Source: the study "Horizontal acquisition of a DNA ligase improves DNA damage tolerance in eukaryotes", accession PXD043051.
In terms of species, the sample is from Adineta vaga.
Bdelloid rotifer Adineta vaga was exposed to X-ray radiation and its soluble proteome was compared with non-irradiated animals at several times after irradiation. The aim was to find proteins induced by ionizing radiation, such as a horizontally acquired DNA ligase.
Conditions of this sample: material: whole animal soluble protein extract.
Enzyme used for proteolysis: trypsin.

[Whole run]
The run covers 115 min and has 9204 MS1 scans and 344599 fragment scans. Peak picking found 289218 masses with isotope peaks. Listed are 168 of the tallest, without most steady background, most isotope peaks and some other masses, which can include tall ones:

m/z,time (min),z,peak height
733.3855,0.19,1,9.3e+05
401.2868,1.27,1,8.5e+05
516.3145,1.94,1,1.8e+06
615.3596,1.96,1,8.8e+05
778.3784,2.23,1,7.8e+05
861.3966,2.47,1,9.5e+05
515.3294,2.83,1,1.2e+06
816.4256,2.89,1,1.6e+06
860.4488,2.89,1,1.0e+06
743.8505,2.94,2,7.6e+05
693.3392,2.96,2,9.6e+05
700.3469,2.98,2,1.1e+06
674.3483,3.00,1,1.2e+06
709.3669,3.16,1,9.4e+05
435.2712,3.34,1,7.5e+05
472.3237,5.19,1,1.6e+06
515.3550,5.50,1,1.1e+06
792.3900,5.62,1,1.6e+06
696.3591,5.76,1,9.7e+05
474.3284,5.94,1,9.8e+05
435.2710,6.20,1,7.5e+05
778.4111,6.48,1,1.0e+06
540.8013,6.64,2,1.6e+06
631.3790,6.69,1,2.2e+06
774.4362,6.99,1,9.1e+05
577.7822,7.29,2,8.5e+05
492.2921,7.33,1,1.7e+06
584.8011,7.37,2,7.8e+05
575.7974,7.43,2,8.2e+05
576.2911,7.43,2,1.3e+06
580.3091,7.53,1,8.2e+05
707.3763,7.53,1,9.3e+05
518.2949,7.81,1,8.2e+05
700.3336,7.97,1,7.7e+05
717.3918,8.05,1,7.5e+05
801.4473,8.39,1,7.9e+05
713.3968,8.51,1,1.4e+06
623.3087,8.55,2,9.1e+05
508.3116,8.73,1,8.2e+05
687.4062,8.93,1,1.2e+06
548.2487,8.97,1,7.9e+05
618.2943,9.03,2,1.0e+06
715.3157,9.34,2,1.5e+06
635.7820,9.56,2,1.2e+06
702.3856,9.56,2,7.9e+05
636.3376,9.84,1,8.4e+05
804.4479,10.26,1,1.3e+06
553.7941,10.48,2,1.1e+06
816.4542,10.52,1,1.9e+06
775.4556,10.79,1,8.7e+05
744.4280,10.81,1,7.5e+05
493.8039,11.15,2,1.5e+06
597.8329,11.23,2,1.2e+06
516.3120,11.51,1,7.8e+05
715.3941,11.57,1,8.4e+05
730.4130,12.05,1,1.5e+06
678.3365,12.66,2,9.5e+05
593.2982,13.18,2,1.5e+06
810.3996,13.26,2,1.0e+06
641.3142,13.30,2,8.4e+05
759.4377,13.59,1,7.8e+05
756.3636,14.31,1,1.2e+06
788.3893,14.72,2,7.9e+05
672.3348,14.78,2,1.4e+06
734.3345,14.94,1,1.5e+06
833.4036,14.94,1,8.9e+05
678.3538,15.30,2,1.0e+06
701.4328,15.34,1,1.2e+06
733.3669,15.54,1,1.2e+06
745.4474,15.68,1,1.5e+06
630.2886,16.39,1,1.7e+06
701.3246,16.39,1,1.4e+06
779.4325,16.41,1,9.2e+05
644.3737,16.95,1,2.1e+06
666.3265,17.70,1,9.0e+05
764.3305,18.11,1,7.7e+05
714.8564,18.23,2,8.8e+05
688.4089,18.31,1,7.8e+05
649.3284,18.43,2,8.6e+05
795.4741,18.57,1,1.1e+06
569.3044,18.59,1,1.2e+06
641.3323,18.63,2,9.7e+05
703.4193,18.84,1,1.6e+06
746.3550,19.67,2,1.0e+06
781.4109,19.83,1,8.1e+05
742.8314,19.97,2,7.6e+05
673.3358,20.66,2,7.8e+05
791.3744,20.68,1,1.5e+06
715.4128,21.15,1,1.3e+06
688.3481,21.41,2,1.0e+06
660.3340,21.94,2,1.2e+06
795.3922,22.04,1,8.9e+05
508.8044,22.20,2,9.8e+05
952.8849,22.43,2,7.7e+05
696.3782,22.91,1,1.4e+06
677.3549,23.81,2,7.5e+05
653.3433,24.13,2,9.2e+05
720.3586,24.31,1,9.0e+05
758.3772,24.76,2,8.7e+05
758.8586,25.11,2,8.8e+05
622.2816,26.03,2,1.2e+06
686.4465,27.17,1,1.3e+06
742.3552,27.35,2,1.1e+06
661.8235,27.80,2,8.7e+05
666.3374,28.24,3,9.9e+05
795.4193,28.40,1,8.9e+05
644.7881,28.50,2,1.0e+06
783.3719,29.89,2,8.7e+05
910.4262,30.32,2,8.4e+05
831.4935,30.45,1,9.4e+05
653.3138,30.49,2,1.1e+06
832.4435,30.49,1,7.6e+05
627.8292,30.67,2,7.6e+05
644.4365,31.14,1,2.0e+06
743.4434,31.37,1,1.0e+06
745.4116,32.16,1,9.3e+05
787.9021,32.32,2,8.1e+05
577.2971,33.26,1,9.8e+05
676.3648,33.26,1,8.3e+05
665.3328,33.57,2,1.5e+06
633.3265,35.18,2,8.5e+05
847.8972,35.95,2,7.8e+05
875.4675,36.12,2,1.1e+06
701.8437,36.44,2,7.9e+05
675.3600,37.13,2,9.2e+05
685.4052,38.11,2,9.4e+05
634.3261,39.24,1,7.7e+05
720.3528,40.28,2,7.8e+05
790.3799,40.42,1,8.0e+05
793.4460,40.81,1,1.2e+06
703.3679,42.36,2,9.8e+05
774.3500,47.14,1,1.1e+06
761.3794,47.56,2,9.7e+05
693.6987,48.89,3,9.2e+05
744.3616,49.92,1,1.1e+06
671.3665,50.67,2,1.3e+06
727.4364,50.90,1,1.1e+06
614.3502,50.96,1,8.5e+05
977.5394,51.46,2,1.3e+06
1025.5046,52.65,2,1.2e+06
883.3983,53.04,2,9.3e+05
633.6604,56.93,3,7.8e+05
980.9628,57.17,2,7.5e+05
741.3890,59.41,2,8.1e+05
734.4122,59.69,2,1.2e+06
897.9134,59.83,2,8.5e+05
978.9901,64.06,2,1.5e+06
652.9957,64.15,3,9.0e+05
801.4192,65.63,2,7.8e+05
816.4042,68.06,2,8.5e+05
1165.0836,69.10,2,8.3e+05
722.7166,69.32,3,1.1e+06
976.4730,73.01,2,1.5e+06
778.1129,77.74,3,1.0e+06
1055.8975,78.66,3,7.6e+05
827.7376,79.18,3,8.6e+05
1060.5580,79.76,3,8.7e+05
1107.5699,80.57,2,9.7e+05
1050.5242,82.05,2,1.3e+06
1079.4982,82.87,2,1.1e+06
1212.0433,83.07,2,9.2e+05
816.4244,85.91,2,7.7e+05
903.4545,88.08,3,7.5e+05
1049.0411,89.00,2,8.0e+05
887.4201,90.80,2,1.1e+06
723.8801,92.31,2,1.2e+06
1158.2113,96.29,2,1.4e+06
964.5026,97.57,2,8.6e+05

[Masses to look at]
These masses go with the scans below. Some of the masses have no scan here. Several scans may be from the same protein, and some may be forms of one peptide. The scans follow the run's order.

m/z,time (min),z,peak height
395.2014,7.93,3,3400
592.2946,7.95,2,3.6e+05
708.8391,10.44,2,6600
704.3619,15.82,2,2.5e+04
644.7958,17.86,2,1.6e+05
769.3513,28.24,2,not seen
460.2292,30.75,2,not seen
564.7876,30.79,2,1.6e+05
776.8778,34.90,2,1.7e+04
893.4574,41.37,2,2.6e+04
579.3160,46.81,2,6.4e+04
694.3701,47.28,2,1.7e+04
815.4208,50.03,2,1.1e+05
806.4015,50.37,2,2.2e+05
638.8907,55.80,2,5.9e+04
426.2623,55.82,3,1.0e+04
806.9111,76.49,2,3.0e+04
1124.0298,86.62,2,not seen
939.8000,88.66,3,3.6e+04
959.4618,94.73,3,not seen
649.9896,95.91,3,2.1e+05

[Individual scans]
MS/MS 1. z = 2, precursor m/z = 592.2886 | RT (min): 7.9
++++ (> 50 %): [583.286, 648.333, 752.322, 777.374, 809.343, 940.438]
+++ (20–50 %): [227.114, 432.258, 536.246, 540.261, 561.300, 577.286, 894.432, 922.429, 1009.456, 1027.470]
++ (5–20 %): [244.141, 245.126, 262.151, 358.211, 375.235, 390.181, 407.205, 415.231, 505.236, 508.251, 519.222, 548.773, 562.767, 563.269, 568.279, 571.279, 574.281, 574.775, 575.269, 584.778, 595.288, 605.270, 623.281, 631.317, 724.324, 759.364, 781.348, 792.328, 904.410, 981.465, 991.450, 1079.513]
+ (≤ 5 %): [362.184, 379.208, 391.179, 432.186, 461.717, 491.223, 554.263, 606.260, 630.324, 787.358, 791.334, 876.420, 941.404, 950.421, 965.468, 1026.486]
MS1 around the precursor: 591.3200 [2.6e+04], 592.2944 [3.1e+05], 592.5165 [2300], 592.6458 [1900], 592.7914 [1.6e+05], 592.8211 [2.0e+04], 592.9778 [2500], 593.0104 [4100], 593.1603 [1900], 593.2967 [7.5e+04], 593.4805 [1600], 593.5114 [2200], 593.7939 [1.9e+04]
Best hit: SRYESEGLSR (confidence 0.99)
Source protein: Myosin heavy chain (OKA104_LOCUS5417, A0A818LT92, Adineta steineri)
Ion assignments: b2-NH3 at 227.114, b2 at 244.141, y2-NH3 at 245.126, y2 at 262.151, y3-NH3 at 358.211, y3 at 375.235, a3 at 379.208, b3-NH3 at 390.181, b3 at 407.205, y4-NH3 at 415.231, y4 at 432.258, b8(2+) at 461.717, b9(2+) at 505.236, a4 at 508.251, b4-NH3 at 519.222, b4 at 536.246, y9-NH3(2+) at 540.261, y9(2+) at 548.773, y5 at 561.300, precursor-H2O(2+) at 583.286, a5 at 595.288, b5-H2O at 605.270, b5 at 623.281, y6-H2O at 630.324, y6 at 648.333, a6 at 724.324, b6 at 752.322, y7-H2O at 759.364, y7 at 777.374, a7 at 781.348, b7-H2O at 791.334, b7 at 809.343, a8 at 894.432, b8-H2O at 904.410, b8 at 922.429, y8 at 940.438, a9 at 981.465, b9-H2O at 991.450, b9 at 1009.456, y9-NH3 at 1079.513

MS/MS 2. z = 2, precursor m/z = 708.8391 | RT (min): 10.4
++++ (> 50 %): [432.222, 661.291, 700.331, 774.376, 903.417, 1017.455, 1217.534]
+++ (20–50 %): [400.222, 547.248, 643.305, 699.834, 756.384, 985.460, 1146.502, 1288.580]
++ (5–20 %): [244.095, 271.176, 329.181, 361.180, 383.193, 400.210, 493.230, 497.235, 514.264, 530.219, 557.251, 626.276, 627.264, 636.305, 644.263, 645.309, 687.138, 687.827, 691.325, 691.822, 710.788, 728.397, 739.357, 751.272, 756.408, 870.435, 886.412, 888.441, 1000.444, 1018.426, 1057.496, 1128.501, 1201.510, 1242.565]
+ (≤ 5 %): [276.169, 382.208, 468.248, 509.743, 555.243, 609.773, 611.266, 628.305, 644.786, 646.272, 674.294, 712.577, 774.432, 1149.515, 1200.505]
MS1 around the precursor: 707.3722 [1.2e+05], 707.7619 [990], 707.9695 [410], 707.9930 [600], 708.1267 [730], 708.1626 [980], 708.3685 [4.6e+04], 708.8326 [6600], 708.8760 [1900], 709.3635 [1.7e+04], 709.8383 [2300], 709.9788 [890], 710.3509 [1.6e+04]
Best hit: KAAENELNDAADR (confidence 0.99)
Source protein: Myosin heavy chain (OKA104_LOCUS5417, A0A818LT92, Adineta steineri)
Ion assignments: internal-EN at 244.095, b3 at 271.176, y3 at 361.180, b4-H2O at 382.208, b4-NH3 at 383.193, b4 at 400.222, y4 at 432.222, b9(2+) at 493.230, b5-NH3 at 497.235, b5 at 514.264, y5-NH3 at 530.219, y5 at 547.248, b6-NH3 at 626.276, b6 at 643.305, y6-NH3 at 644.263, y12(2+) at 644.786, y6 at 661.291, precursor-H2O(2+) at 699.834, precursor-NH3(2+) at 700.331, a7 at 728.397, b7-NH3 at 739.357, b7 at 756.384, y7 at 774.376, b8 at 870.435, y8 at 903.417, b9 at 985.460, y9-NH3 at 1000.444, y9 at 1017.455, y10-H2O at 1128.501, y10 at 1146.502, y11-NH3 at 1200.505, y11 at 1217.534, b12 at 1242.565, y12 at 1288.580

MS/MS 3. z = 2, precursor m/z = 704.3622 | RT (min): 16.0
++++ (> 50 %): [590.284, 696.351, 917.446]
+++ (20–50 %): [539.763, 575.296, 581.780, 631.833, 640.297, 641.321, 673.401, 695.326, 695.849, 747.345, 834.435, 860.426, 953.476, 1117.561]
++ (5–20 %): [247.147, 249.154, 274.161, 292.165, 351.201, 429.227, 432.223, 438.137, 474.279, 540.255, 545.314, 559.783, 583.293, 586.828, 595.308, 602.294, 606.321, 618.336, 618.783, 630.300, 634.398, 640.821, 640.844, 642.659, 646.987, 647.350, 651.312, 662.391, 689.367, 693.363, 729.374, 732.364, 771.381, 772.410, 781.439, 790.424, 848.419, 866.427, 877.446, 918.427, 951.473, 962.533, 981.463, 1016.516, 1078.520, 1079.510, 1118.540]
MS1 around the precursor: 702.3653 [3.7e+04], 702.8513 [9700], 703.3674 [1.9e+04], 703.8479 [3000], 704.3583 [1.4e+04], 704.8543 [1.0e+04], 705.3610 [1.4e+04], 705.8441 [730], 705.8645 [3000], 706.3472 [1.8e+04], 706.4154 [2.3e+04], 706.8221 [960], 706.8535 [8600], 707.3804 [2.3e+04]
Best hit: unassigned
Seems to contain ions of: KYTVGLGDKHYQ, charge 2, m/z 704.86; its peaks: b2 at 292.165, y4 at 575.296, b6 at 662.391, y6 at 747.345, b8 at 834.435, y7 at 860.426, y8 at 917.446, b9 at 962.533, y9 at 1016.516, y10 at 1117.561

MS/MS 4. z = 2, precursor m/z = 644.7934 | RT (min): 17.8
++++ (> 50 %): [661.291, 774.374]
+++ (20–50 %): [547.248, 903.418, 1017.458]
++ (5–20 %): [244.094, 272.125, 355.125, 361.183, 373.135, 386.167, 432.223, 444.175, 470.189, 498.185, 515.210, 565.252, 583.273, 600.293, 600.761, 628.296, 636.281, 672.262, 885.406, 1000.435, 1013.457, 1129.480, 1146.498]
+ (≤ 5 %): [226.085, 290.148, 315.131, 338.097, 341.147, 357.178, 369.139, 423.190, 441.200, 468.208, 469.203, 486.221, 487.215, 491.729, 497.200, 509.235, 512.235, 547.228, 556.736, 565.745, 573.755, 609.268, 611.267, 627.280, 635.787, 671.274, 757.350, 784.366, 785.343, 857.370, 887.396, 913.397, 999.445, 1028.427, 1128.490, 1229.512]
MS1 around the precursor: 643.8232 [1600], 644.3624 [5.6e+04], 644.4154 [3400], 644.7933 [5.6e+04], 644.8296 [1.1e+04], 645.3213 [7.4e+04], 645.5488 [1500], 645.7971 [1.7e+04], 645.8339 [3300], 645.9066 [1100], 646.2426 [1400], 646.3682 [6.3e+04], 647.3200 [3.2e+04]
Relative to scan 2, this peptide measures about 128.09 Da lighter. Recurring here: that scan's y3, y4, y5, y6, y7, y8, y9 and y10. Shifted by that mass: that scan's b4 to 272.125 (b3 here), b5 to 386.167 (b4 here), b6 to 515.210 (b5 here), b7 to 628.296 (b6 here), b9 to 857.370 (b8 here).
Best hit: AAENELNDAADR (confidence 0.99)
Source protein: Myosin heavy chain (OKA104_LOCUS5417, A0A818LT92, Adineta steineri)
Ion assignments: internal-EN-H2O at 226.085, internal-EN at 244.094, b3 at 272.125, y2 at 290.148, internal-AEN at 315.131, internal-ENE-H2O at 355.125, internal-NEL at 357.178, y3 at 361.183, b4-NH3 at 369.139, internal-ENE at 373.135, b4 at 386.167, y4 at 432.223, internal-AENE at 444.175, internal-ENEL at 486.221, a5 at 487.215, b5-H2O at 497.200, b5-NH3 at 498.185, y9(2+) at 509.235, b5 at 515.210, y5 at 547.248, y10(2+) at 573.755, y11-NH3(2+) at 600.761, y11(2+) at 609.268, b6-NH3 at 611.267, b6 at 628.296, precursor-H2O(2+) at 635.787, precursor-NH3(2+) at 636.281, y6 at 661.291, y7-NH3 at 757.350, y7 at 774.374, b8 at 857.370, y8-H2O at 885.406, y8 at 903.418, b10 at 999.445, y9-NH3 at 1000.435, y9 at 1017.458, y10-H2O at 1128.490, y10-NH3 at 1129.480, y10 at 1146.498

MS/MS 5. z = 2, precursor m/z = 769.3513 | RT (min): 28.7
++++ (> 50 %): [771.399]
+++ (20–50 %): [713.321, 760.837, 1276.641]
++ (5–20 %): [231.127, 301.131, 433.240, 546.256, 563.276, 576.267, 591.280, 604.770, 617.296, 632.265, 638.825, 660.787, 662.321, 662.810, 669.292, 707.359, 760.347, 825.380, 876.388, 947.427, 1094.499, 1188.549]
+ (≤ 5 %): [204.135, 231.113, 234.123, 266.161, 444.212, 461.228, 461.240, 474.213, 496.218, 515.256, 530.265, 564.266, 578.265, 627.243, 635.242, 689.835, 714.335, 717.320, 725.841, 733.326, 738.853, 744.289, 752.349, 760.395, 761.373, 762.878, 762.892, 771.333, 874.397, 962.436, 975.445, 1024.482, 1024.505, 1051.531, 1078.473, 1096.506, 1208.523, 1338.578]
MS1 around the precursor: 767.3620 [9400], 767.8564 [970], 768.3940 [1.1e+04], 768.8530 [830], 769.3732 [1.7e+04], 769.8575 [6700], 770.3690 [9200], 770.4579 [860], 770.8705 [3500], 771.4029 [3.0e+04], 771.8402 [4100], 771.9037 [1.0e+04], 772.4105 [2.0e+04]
Best hit: HYYVTYYDTQGK (confidence 0.90)
Source protein: Uncharacterized protein (EDS130_LOCUS13191, A0A814E5E6, Adineta ricciae)
Ion assignments: y2 at 204.135, b2 at 301.131, y4 at 433.240, y5-H2O at 530.265, precursor-H2O(2+) at 760.347, precursor-NH3(2+) at 760.837, y7 at 874.397, y8 at 975.445

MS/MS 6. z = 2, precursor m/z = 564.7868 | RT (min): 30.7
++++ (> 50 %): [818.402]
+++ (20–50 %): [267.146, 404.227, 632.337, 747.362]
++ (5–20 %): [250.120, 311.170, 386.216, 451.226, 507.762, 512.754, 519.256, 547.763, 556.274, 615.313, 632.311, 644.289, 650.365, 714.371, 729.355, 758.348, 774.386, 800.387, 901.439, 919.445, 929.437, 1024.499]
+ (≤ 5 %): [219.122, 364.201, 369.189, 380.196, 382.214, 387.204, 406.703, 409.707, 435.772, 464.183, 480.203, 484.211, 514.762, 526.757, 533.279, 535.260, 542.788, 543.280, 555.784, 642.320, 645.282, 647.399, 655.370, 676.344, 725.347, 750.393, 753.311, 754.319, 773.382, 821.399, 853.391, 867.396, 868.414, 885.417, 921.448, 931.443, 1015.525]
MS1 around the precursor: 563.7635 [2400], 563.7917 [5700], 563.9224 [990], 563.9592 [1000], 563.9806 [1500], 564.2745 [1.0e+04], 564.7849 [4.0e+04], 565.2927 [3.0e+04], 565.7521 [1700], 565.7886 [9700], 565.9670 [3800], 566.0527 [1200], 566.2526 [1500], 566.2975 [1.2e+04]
Best hit: NLT(-18.01)ADLDQTR (confidence 0.85)
Source protein: Myosin heavy chain (OKA104_LOCUS5417, A0A818LT92, Adineta steineri)
Ion assignments: b3 at 311.170, b4-H2O at 364.201, b4 at 382.214, y3-H2O at 386.216, y3-NH3 at 387.204, y3 at 404.227, y7(2+) at 409.707, y8(2+) at 451.226, b5-NH3 at 480.203, y9(2+) at 507.762, y4 at 519.256, precursor-H2O(2+) at 555.784, precursor-NH3(2+) at 556.274, y5-NH3 at 615.313, y5 at 632.337, b7 at 725.347, y6-H2O at 729.355, y6 at 747.362, y7-H2O at 800.387, y7 at 818.402, b8 at 853.391, y8 at 901.439

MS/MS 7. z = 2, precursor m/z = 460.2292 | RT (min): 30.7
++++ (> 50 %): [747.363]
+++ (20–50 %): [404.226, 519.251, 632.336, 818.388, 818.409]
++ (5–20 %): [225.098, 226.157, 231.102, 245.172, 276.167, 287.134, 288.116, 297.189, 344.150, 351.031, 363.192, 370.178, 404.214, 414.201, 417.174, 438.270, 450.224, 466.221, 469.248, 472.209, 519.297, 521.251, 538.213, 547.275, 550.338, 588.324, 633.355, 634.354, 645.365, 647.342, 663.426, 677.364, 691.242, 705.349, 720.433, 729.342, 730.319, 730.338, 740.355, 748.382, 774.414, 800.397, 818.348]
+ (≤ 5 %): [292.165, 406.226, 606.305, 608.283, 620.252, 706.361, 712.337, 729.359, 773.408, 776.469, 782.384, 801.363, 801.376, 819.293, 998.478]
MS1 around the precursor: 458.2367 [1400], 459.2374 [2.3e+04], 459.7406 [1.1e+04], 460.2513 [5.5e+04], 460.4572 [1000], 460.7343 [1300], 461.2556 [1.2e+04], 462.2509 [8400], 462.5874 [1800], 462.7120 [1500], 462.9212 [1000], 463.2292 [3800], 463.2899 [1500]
Relative to scan 6, this peptide measures about 209.12 Da lighter. Shared peaks include that scan's y3, y4, y5, y6 and y7.
Best hit: TADLDQTR (confidence 0.95)
Source protein: Myosin heavy chain (OKA104_LOCUS5417, A0A818LT92, Adineta steineri)
Ion assignments: y2 at 276.167, b3 at 288.116, y3 at 404.226, y4 at 519.251, y5 at 632.336, y6-H2O at 729.359, y6-NH3 at 730.338, y6 at 747.363, y7-H2O at 800.397, y7-NH3 at 801.376, y7 at 818.409

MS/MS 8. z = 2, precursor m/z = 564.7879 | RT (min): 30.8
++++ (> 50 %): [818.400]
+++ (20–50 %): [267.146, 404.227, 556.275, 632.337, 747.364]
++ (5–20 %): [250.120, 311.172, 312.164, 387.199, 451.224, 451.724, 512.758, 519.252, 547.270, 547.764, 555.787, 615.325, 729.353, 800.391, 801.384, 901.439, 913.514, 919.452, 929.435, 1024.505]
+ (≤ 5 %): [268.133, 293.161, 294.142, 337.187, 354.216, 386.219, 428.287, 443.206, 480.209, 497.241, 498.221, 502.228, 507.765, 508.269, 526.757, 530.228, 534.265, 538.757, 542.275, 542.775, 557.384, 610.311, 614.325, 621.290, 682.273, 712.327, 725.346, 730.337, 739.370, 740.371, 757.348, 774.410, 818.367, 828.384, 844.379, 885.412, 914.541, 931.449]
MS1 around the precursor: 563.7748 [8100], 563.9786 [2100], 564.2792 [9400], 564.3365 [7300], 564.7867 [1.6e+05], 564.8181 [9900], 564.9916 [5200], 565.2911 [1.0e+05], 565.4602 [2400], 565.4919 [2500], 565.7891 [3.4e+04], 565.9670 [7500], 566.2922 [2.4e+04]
Same precursor as scan 6 and at about the same time. Recurring here: that scan's y3, y4, y5, y6, y7, y8, y8(2+) and y9(2+).
Best hit: NLT(-18.01)ADLDQTR (confidence 0.90)
Source protein: Myosin heavy chain (OKA104_LOCUS5417, A0A818LT92, Adineta steineri)
Ion assignments: b3-H2O at 293.161, b3-NH3 at 294.142, b3 at 311.172, y3-H2O at 386.219, y3-NH3 at 387.199, y3 at 404.227, y8(2+) at 451.224, y8(2+) M+1 at 451.724, b5-NH3 at 480.209, b5 at 497.241, y4-NH3 at 502.228, y9(2+) at 507.765, y4 at 519.252, precursor-H2O(2+) at 555.787, precursor-NH3(2+) at 556.275, y5-H2O at 614.325, y5 at 632.337, b7 at 725.346, y6-H2O at 729.353, y6-NH3 at 730.337, y6 at 747.364, y7-H2O at 800.391, y7 at 818.400, y8 at 901.439

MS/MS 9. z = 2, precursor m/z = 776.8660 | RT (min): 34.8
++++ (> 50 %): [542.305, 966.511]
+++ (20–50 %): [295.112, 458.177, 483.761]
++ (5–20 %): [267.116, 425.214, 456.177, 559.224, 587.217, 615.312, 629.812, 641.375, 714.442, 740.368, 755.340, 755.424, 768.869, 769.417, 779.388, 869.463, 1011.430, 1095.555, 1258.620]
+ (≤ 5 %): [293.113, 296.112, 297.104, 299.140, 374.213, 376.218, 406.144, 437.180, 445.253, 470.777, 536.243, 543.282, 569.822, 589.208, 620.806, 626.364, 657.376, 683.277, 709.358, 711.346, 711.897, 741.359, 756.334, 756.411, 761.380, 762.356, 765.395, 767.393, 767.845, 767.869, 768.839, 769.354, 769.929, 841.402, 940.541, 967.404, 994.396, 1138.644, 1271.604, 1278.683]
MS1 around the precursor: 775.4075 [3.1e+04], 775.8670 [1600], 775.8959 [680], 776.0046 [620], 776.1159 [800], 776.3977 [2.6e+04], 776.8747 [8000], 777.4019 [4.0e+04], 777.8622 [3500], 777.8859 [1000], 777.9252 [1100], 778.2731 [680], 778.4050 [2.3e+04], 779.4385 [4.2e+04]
Best hit: MYYEPNNVPAQAR (confidence 0.99)
Source protein: Phospholipid-transporting ATPase (EDS130_LOCUS8266, A0A813XIH9, Adineta ricciae)
Ion assignments: a2 at 267.116, internal-YE at 293.113, b2 at 295.112, y3 at 374.213, internal-PNNV at 425.214, y4 at 445.253, internal-YYE at 456.177, b3 at 458.177, y9(2+) at 483.761, y5 at 542.305, a4 at 559.224, b4 at 587.217, y11-H2O(2+) at 620.806, y11(2+) at 629.812, y6 at 641.375, y12(2+) at 711.346, y7 at 755.424, precursor-H2O(2+) at 767.869, y8 at 869.463, y9 at 966.511, b8-NH3 at 994.396, b8 at 1011.430, y10 at 1095.555, y11 at 1258.620

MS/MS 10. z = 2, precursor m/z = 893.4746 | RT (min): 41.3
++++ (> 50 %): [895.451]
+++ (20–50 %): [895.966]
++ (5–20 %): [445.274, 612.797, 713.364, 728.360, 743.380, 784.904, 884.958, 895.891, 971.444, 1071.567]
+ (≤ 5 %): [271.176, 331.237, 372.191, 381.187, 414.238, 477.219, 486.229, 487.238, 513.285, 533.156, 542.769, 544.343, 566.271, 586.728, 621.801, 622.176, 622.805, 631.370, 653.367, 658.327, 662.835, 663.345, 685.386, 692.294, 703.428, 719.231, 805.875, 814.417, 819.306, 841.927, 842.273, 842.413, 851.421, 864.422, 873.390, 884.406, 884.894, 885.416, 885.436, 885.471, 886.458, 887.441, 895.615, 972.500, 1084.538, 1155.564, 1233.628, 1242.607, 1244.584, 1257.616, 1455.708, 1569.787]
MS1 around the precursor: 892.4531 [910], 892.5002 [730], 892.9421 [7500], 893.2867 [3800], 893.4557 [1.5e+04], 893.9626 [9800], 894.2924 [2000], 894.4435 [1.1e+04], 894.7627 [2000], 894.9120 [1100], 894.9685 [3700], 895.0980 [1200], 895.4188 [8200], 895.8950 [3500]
Best hit: RQVEEAEEIASVNLAK (confidence 0.99)
Source protein: Myosin heavy chain (OKA104_LOCUS5417, A0A818LT92, Adineta steineri)
Ion assignments: y3 at 331.237, internal-ASVN at 372.191, internal-SVNL at 414.238, y4 at 445.274, b8-H2O(2+) at 477.219, b8(2+) at 486.229, b4 at 513.285, b9(2+) at 542.769, y5 at 544.343, b11-H2O(2+) at 612.797, b11(2+) at 621.801, y6 at 631.370, b12-NH3(2+) at 662.835, y7-NH3 at 685.386, b6 at 713.364, b13(2+) at 728.360, b14(2+) at 784.904, b7 at 842.413, precursor-NH3(2+) at 884.958, b8 at 971.444, b9 at 1084.538, b10 at 1155.564, b11 at 1242.607, b13 at 1455.708

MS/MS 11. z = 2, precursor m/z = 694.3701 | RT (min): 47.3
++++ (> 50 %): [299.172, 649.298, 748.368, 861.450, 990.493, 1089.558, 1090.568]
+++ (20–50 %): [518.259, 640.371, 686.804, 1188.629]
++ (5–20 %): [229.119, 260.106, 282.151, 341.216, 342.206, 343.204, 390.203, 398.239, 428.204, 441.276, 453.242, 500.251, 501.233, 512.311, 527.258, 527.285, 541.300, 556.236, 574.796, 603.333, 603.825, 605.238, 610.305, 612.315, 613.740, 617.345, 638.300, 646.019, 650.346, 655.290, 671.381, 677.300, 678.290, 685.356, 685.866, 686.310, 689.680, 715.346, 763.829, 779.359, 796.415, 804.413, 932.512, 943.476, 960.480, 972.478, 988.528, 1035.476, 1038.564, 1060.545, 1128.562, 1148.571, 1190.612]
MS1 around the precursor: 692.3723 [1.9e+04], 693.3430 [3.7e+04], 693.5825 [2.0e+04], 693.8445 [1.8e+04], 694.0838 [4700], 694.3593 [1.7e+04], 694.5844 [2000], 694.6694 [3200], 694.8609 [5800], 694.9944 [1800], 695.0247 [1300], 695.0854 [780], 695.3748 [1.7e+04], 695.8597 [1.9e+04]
Best hit: AQVVELVMQNEK (confidence 0.99)
Source protein: Phospholipid-transporting ATPase (EDS130_LOCUS8266, A0A813XIH9, Adineta ricciae)
Ion assignments: internal-VE at 229.119, internal-MQ at 260.106, b3 at 299.172, y3 at 390.203, b4 at 398.239, y4-H2O at 500.251, y4-NH3 at 501.233, y4 at 518.259, b5 at 527.285, b6 at 640.371, y5 at 649.298, precursor-H2O(2+) at 685.356, y6 at 748.368, y7 at 861.450, y8-H2O at 972.478, y8 at 990.493, y9 at 1089.558, y9 M+1 at 1090.568, y10 at 1188.629

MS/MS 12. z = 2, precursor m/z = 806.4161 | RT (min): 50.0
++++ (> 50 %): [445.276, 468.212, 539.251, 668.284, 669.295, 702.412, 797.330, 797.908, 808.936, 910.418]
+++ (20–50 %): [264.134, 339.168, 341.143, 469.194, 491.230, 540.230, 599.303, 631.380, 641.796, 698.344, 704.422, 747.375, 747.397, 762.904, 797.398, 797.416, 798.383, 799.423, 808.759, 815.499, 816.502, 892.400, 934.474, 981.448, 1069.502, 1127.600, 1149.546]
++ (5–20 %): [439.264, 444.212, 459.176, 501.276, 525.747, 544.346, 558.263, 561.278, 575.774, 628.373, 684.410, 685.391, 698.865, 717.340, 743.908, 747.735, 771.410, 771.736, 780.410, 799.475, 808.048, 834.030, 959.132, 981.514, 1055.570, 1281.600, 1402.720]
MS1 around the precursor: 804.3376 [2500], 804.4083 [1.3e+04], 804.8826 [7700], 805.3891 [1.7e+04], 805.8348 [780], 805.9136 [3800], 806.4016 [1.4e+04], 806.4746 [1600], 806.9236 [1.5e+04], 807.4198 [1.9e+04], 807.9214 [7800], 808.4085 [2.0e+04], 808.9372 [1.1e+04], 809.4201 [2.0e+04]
Best hit: QVEEAEE(-18.01)IASVNLAK (confidence 0.50); else QVEEAE(-18.01)EIASVNLAK (confidence 0.40)
Source protein: Myosin heavy chain (OKA104_LOCUS5417, A0A818LT92, Adineta steineri)
Ion assignments (first sequence): b3-H2O at 339.168, y4 at 445.276, b4-H2O at 468.212, b4-NH3 at 469.194, b5-H2O at 539.251, b5-NH3 at 540.230, y5 at 544.346, y6 at 631.380, b6-H2O at 668.284, y7-H2O at 684.410, y7-NH3 at 685.391, y7 at 702.412, b7 at 797.330, precursor-H2O(2+) at 797.416, precursor-NH3(2+) at 797.908, y8 at 815.499, b8-H2O at 892.400, b8 at 910.418, b9 at 981.448, y10 at 1055.570, b11-H2O at 1149.546, b12 at 1281.600

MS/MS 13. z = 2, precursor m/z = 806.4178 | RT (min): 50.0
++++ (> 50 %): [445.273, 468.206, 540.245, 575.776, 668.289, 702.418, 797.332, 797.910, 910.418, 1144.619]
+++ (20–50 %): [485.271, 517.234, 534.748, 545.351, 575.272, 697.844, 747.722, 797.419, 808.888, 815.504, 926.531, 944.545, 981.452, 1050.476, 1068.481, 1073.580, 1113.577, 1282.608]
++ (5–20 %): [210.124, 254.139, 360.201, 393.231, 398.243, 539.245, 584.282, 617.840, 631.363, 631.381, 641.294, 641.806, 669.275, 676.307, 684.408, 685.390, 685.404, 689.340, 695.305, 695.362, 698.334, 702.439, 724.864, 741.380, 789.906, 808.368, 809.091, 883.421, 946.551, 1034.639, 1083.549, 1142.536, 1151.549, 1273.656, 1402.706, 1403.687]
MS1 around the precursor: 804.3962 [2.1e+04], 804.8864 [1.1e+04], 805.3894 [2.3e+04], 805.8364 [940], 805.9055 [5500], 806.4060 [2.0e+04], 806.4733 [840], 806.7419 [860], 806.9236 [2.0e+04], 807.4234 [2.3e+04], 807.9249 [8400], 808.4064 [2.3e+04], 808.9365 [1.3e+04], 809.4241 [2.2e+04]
Against scan 10, this peptide measures about 174.11 Da lighter. The peaks in common include scan 10's y4 and y6. Shifted by that mass: scan 10's b6 to 539.245 (b5 here), b7 to 668.289 (b6 here), b8 to 797.332 (b7 here), b9 to 910.418 (b8 here), b10 to 981.452 (b9 here).
Best hit: QVE(-18.01)EAEEIASVNLAK (confidence 0.55); else QVEE(-18.01)AEEIASVNLAK (confidence 0.05)
Source protein: Myosin heavy chain (OKA104_LOCUS5417, A0A818LT92, Adineta steineri), if the peptide is right
Ion assignments (first sequence): b2-H2O at 210.124, internal-VNLA at 398.243, y4 at 445.273, b4 at 468.206, b5 at 539.245, y6 at 631.381, b6 at 668.289, y7-H2O at 684.408, y7-NH3 at 685.390, y7 at 702.418, b7 at 797.332, precursor-H2O(2+) at 797.419, precursor-NH3(2+) at 797.910, y8 at 815.504, b8 at 910.418, y9-H2O at 926.531, y9 at 944.545, b9 at 981.452, b10-H2O at 1050.476, b10 at 1068.481, y10 at 1073.580, y11 at 1144.619, y12 at 1273.656

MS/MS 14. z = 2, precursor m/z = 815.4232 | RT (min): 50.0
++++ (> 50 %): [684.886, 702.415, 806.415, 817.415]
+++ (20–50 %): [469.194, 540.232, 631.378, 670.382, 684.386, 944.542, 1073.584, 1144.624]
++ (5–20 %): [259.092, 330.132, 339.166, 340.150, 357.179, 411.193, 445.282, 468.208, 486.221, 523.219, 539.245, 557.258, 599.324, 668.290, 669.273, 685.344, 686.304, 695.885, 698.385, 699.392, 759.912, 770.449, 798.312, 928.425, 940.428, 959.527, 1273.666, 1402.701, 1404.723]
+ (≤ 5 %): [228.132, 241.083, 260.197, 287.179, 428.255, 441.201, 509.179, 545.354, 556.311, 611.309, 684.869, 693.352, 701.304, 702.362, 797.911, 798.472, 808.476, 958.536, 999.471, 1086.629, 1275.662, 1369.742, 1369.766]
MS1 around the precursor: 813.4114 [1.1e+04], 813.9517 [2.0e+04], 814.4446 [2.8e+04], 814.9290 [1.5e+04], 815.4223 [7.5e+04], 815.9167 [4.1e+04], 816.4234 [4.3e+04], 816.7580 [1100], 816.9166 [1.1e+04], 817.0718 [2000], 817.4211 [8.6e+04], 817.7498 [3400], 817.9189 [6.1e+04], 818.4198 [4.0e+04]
Relative to scan 10, the neutral mass is about 156.10 Da lighter. The peaks in common include scan 10's y4 and y6. Moved by the same mass: scan 10's b4 to 357.179 (b3 here), b6 to 557.258 (b5 here), b7 to 686.304 (b6 here), b9 to 928.425 (b8 here), b10 to 999.471 (b9 here).
Best hit: QVEEAEEIASVNLAK (confidence 0.99)
Source protein: Myosin heavy chain (OKA104_LOCUS5417, A0A818LT92, Adineta steineri)
Ion assignments: b2 at 228.132, internal-EE-H2O at 241.083, internal-EE at 259.092, internal-EEA at 330.132, b3-H2O at 339.166, b3-NH3 at 340.150, b3 at 357.179, y4-NH3 at 428.255, y4 at 445.282, b4-H2O at 468.208, b4-NH3 at 469.194, b4 at 486.221, b5-H2O at 539.245, b5-NH3 at 540.232, b5 at 557.258, y6 at 631.378, b6-H2O at 668.290, b6-NH3 at 669.273, b6 at 686.304, y13-NH3(2+) at 693.352, y7 at 702.415, b7-NH3 at 798.312, y8-NH3 at 798.472, precursor-H2O(2+) at 806.415, b8 at 928.425, y9 at 944.542, b9 at 999.471, y10 at 1073.584, y11 at 1144.624, y12 at 1273.666, y13 at 1402.701

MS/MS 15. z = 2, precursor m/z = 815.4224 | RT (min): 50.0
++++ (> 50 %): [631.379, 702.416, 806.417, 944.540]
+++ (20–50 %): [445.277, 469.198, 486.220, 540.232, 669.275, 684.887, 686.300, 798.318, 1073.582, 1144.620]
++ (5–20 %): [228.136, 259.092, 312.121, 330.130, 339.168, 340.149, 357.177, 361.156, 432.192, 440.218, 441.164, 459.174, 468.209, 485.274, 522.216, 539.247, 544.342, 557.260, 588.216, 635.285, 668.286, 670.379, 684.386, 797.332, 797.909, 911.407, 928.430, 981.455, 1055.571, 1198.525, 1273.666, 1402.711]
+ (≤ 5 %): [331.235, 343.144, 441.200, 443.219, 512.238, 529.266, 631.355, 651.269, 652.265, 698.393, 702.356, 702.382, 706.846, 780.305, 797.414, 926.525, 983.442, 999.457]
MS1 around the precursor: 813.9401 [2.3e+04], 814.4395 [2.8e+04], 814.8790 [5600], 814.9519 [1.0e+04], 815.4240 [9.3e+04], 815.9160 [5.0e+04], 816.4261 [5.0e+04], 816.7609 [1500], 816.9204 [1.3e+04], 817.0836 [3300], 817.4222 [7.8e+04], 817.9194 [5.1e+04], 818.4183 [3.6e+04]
The same precursor as scan 14 and at about the same time. Shared peaks include scan 14's y4, y6, y7, y9, y10, y11, y12 and y13.
Best hit: QVEEAEEIASVNLAK (confidence 0.99)
Source protein: Myosin heavy chain (OKA104_LOCUS5417, A0A818LT92, Adineta steineri)
Ion assignments: b2 at 228.136, internal-EE at 259.092, internal-EEA-H2O at 312.121, internal-EEA at 330.130, y3 at 331.235, b3-H2O at 339.168, b3-NH3 at 340.149, b3 at 357.177, y4 at 445.277, internal-EEAE at 459.174, b4-H2O at 468.209, b4-NH3 at 469.198, b4 at 486.220, a5 at 529.266, b5-H2O at 539.247, b5-NH3 at 540.232, y5 at 544.342, b5 at 557.260, y6 at 631.379, b6-H2O at 668.286, b6-NH3 at 669.275, b6 at 686.300, y7 at 702.416, b7-H2O at 797.332, b7-NH3 at 798.318, precursor-H2O(2+) at 806.417, b8-NH3 at 911.407, y9-H2O at 926.525, b8 at 928.430, y9 at 944.540, b9-H2O at 981.455, b9 at 999.457, y10-H2O at 1055.571, y10 at 1073.582, y11 at 1144.620, y12 at 1273.666, y13 at 1402.711

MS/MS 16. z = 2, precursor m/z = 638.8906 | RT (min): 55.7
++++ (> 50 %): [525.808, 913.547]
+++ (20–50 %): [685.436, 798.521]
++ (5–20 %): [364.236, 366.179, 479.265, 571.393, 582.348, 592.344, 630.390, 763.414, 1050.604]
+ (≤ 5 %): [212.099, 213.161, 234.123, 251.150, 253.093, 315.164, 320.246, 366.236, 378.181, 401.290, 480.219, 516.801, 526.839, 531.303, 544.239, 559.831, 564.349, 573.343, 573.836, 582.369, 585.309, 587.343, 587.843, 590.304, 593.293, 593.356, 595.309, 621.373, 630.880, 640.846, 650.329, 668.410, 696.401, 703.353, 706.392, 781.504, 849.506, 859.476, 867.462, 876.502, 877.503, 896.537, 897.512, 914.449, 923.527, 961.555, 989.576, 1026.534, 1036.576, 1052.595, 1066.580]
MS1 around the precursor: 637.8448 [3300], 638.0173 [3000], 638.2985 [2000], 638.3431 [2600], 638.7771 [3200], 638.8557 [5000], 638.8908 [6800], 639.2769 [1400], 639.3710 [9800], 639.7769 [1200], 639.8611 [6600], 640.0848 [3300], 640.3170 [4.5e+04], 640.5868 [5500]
Best hit: LLHDLNGIILR (confidence 0.90)
Ion assignments: internal-LH at 251.150, internal-HD at 253.093, b3 at 364.236, internal-LHD at 366.179, y3 at 401.290, b4 at 479.265, internal-HDLN at 480.219, y9-H2O(2+) at 516.801, y9(2+) at 525.808, a5 at 564.349, y5 at 571.393, y10-H2O(2+) at 573.343, y10-NH3(2+) at 573.836, y10(2+) at 582.348, b5 at 592.344, y6-NH3 at 668.410, y6 at 685.436, b6 at 706.392, b7 at 763.414, y7-NH3 at 781.504, y7 at 798.521, b8-NH3 at 859.476, b8 at 876.502, y8-NH3 at 896.537, y8 at 913.547, b9 at 989.576, y9 at 1050.604

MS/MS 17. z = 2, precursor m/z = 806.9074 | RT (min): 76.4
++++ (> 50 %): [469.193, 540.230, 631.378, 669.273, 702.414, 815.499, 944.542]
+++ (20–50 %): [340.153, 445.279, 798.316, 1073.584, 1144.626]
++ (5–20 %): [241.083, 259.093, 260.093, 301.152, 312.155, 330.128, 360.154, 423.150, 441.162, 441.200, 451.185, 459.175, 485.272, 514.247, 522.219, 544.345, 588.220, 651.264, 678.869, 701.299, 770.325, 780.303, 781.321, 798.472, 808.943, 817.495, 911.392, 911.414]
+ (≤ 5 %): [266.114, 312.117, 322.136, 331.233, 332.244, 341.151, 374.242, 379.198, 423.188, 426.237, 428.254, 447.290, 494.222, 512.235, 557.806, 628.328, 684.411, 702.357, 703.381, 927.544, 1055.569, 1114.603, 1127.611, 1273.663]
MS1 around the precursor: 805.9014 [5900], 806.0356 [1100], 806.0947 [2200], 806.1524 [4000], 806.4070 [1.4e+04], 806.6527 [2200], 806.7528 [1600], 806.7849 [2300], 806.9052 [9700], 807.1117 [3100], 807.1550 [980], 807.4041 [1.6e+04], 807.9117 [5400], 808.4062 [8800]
Relative to scan 15, this peptide measures about 17.03 Da lighter. Recurring here: scan 15's y4, y5, y6, y7, y9, y10, y11 and y12. Moved by the same mass: scan 15's b3 to 340.153, b4 to 469.193, b5 to 540.230, b6 to 669.273, b8 to 911.392.
Best hit: (-17.03)-QVEEAEEIASVNLAK (confidence 0.99)
Source protein: Myosin heavy chain (OKA104_LOCUS5417, A0A818LT92, Adineta steineri)
Ion assignments: internal-EE-H2O at 241.083, internal-EE at 259.093, internal-SVN at 301.152, internal-EEA-H2O at 312.117, a3 at 312.155, internal-EEA at 330.128, y3 at 331.233, b3 at 340.153, y4-NH3 at 428.254, a4 at 441.200, y4 at 445.279, b4-H2O at 451.185, internal-EEAE at 459.175, b4 at 469.193, a5 at 512.235, b5-H2O at 522.219, b5 at 540.230, y5 at 544.345, y12-H2O(2+) at 628.328, y6 at 631.378, b6-H2O at 651.264, b6 at 669.273, y7 at 702.414, a7 at 770.325, b7-H2O at 780.303, b7 at 798.316, y8-NH3 at 798.472, y8 at 815.499, b8 at 911.392, y9 at 944.542, y10-H2O at 1055.569, y10 at 1073.584, y11 at 1144.626, y12 at 1273.663

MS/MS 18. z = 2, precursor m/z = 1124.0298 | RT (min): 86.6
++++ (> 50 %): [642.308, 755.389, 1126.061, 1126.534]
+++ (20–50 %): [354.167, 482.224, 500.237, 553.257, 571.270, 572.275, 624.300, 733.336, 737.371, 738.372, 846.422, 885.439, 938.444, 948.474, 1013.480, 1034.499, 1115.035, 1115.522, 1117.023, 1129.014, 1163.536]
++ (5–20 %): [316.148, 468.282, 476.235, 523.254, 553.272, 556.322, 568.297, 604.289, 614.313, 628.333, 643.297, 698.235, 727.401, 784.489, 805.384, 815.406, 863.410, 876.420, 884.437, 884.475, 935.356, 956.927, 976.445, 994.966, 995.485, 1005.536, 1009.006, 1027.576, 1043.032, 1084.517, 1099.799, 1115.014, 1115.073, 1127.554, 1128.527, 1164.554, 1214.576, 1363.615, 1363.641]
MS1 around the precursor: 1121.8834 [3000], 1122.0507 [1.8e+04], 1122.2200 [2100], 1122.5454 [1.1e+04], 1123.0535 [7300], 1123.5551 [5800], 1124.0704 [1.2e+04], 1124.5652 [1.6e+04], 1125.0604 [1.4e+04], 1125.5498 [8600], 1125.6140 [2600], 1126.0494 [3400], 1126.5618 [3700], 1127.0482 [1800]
Best hit: EELQAALEEAESTLEQEEAK (confidence 0.99)
Source protein: Myosin heavy chain (OKA104_LOCUS5417, A0A818LT92, Adineta steineri)
Ion assignments: b3-H2O at 354.167, y4 at 476.235, b4-H2O at 482.224, b4 at 500.237, b5-H2O at 553.257, b5 at 571.270, y5 at 604.289, a6 at 614.313, b6-H2O at 624.300, b6 at 642.308, a7 at 727.401, y6 at 733.336, b7-H2O at 737.371, b7-NH3 at 738.372, b7 at 755.389, y7 at 846.422, b8 at 884.437, y17(2+) at 938.444, b9 at 1013.480, y9 at 1034.499, b10 at 1084.517, precursor-H2O(2+) at 1115.014, precursor-NH3(2+) at 1115.522, y10 at 1163.536, y12 at 1363.615

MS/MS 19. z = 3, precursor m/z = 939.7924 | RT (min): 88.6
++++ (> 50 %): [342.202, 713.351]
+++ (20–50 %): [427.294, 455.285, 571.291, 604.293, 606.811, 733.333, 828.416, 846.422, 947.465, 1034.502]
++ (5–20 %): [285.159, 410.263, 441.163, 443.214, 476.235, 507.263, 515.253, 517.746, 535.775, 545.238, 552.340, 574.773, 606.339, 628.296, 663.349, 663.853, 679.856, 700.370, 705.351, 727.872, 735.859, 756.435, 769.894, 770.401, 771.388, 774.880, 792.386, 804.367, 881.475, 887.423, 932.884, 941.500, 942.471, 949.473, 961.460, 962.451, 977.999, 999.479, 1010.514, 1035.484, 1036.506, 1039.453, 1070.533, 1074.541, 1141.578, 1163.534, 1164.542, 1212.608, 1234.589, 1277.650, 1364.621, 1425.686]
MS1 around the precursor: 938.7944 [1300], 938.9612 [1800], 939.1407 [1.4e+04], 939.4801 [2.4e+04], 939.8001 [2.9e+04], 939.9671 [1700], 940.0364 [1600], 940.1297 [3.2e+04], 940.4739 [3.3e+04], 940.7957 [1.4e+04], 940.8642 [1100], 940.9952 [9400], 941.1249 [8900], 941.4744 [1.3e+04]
Against scan 18, the neutral mass is about 570.31 Da heavier. Recurring here: that scan's y4, y5, y6, y7, y9 and y10. Moved by the same mass: that scan's b4 to 1070.533 (b9 here), b5 to 1141.578 (b10 here), b6 to 1212.608 (b11 here).
Best hit: AELEKEELQAALEEAESTLEQEEAK (confidence 0.99)
Source protein: Myosin heavy chain (OKA104_LOCUS5417, A0A818LT92, Adineta steineri)
Ion assignments: b4 at 443.214, y4 at 476.235, y9(2+) at 517.746, b9(2+) at 535.775, b10(2+) at 571.291, y5 at 604.293, b11(2+) at 606.811, b12(2+) at 663.349, b12(2+) M+1 at 663.853, b13(2+) at 727.872, y6 at 733.333, b14(2+) at 792.386, y7-H2O at 828.416, y7 at 846.422, b8 at 942.471, y8 at 947.465, y9 at 1034.502, b9 at 1070.533, b10 at 1141.578, y10 at 1163.534, y10 M+1 at 1164.542, b11 at 1212.608, y11 at 1234.589
Looks chimeric with: IIDIPGFNEFQVGQFR, charge 2, m/z 940.49; its peaks: b3 at 342.202, b4 at 455.285, b5 at 552.340, y5 at 606.339, y12 at 1425.686

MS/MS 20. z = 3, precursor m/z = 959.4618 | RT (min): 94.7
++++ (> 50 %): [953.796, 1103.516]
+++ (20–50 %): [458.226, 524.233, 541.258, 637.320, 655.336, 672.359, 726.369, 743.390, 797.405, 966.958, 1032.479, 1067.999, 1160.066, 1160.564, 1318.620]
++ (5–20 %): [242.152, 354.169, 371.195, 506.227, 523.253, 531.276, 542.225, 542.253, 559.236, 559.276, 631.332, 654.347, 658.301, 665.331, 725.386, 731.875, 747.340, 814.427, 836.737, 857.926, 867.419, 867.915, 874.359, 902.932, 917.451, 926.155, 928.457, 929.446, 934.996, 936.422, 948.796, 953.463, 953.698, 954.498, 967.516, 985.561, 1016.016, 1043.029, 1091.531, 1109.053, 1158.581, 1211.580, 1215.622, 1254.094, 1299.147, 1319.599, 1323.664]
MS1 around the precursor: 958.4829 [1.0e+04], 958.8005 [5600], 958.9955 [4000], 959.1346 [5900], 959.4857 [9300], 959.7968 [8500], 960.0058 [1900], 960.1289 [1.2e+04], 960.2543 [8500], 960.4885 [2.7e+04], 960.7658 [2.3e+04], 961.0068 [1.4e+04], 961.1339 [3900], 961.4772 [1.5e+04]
Best hit: QLESNVAAMQADLDEAVSELKNSEER (confidence 0.90)
Source protein: Myosin heavy chain (OKA104_LOCUS5417, A0A818LT92, Adineta steineri)
Ion assignments: b2 at 242.152, b3-NH3 at 354.169, b3 at 371.195, b4 at 458.226, y11(2+) at 631.332, y15(2+) at 867.419, y16(2+) at 902.932, precursor-H2O(3+) at 953.463, precursor-NH3(3+) at 953.796, y17(2+) at 966.958, y18(2+) at 1032.479, y19(2+) at 1067.999, y9 at 1091.531, y20(2+) at 1103.516

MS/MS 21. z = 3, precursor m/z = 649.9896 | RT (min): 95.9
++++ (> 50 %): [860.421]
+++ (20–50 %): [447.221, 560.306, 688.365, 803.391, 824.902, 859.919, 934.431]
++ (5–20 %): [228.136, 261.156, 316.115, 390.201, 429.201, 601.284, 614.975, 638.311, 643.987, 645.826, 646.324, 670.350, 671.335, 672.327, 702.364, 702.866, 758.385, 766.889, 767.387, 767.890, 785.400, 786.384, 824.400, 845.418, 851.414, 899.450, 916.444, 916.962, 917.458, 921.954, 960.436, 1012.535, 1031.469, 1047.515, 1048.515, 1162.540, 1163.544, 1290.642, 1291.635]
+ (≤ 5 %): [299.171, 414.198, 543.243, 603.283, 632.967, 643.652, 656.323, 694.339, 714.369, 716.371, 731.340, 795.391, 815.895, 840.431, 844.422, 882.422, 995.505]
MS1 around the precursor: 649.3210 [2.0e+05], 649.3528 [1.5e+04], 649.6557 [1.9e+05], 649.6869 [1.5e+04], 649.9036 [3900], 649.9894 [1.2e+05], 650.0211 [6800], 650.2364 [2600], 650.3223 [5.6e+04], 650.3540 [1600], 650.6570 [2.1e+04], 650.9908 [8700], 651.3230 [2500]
Best hit: NLADEIKDVM(+15.99)DQLGEGGK (confidence 0.90)
Source protein: Myosin heavy chain (OKA104_LOCUS5417, A0A818LT92, Adineta steineri)
Ion assignments: b2 at 228.136, y3 at 261.156, b3 at 299.171, internal-ADE at 316.115, y4 at 390.201, b4 at 414.198, internal-LADE at 429.201, y5 at 447.221, b5 at 543.243, y6 at 560.306, b6-H2O at 638.311, precursor-H2O(3+) at 643.987, b6 at 656.323, y7-H2O at 670.350, y7-NH3 at 671.335, y7 at 688.365, y13-H2O(2+) at 694.339, b7-NH3 at 767.387, y8 at 803.391, b8-NH3 at 882.422, b8 at 899.450, y17(2+) at 917.458, y10-H2O at 1031.469

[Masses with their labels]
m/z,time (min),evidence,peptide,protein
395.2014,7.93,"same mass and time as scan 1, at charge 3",SRYESEGLSR,Myosin heavy chain (A0A818LT92)
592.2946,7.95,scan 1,SRYESEGLSR,Myosin heavy chain (A0A818LT92)
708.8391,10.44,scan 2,KAAENELNDAADR,Myosin heavy chain (A0A818LT92)
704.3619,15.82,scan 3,no label,-
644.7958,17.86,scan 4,AAENELNDAADR,Myosin heavy chain (A0A818LT92)
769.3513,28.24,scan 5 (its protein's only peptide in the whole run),HYYVTYYDTQGK,Uncharacterized protein (A0A814E5E6) (rests on one peptide)
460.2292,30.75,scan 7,TADLDQTR,Myosin heavy chain (A0A818LT92)
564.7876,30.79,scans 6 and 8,NLT(-18.01)ADLDQTR,Myosin heavy chain (A0A818LT92)
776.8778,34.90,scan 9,MYYEPNNVPAQAR,Phospholipid-transporting ATPase (A0A813XIH9)
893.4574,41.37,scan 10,RQVEEAEEIASVNLAK,Myosin heavy chain (A0A818LT92)
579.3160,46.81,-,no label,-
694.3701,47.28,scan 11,AQVVELVMQNEK,Phospholipid-transporting ATPase (A0A813XIH9)
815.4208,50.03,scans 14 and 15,QVEEAEEIASVNLAK,Myosin heavy chain (A0A818LT92)
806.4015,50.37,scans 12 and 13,QVE(-18.01)EAEEIASVNLAK (uncertain),"Myosin heavy chain (A0A818LT92), if the peptide is right"
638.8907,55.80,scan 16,LLHDLNGIILR,-
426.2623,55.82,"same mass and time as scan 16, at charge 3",LLHDLNGIILR,-
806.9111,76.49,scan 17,(-17.03)-QVEEAEEIASVNLAK,Myosin heavy chain (A0A818LT92)
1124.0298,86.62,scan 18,EELQAALEEAESTLEQEEAK,Myosin heavy chain (A0A818LT92)
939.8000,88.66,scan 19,AELEKEELQAALEEAESTLEQEEAK,Myosin heavy chain (A0A818LT92)
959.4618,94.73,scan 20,QLESNVAAMQADLDEAVSELKNSEER,Myosin heavy chain (A0A818LT92)
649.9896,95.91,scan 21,NLADEIKDVM(+15.99)DQLGEGGK,Myosin heavy chain (A0A818LT92)

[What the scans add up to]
- Scans 1, 2, 4, 6, 7, 8, 10, 12, 14, 15, 17, 18, 19, 20 and 21: 11 peptides of Myosin heavy chain (OKA104_LOCUS5417, A0A818LT92, Adineta steineri). These scans cover residues 1368-1377, 1406-1415, 1537-1554, 1566-1590, 1733-1745, 1762-1787 and 1913-1928 of its 1992 residues. Scan 13 may belong here too.
- Scans 9 and 11: 2 peptides of Phospholipid-transporting ATPase (EDS130_LOCUS8266, A0A813XIH9, Adineta ricciae). These scans cover residues 400-412 and 861-872 of its 1264 residues.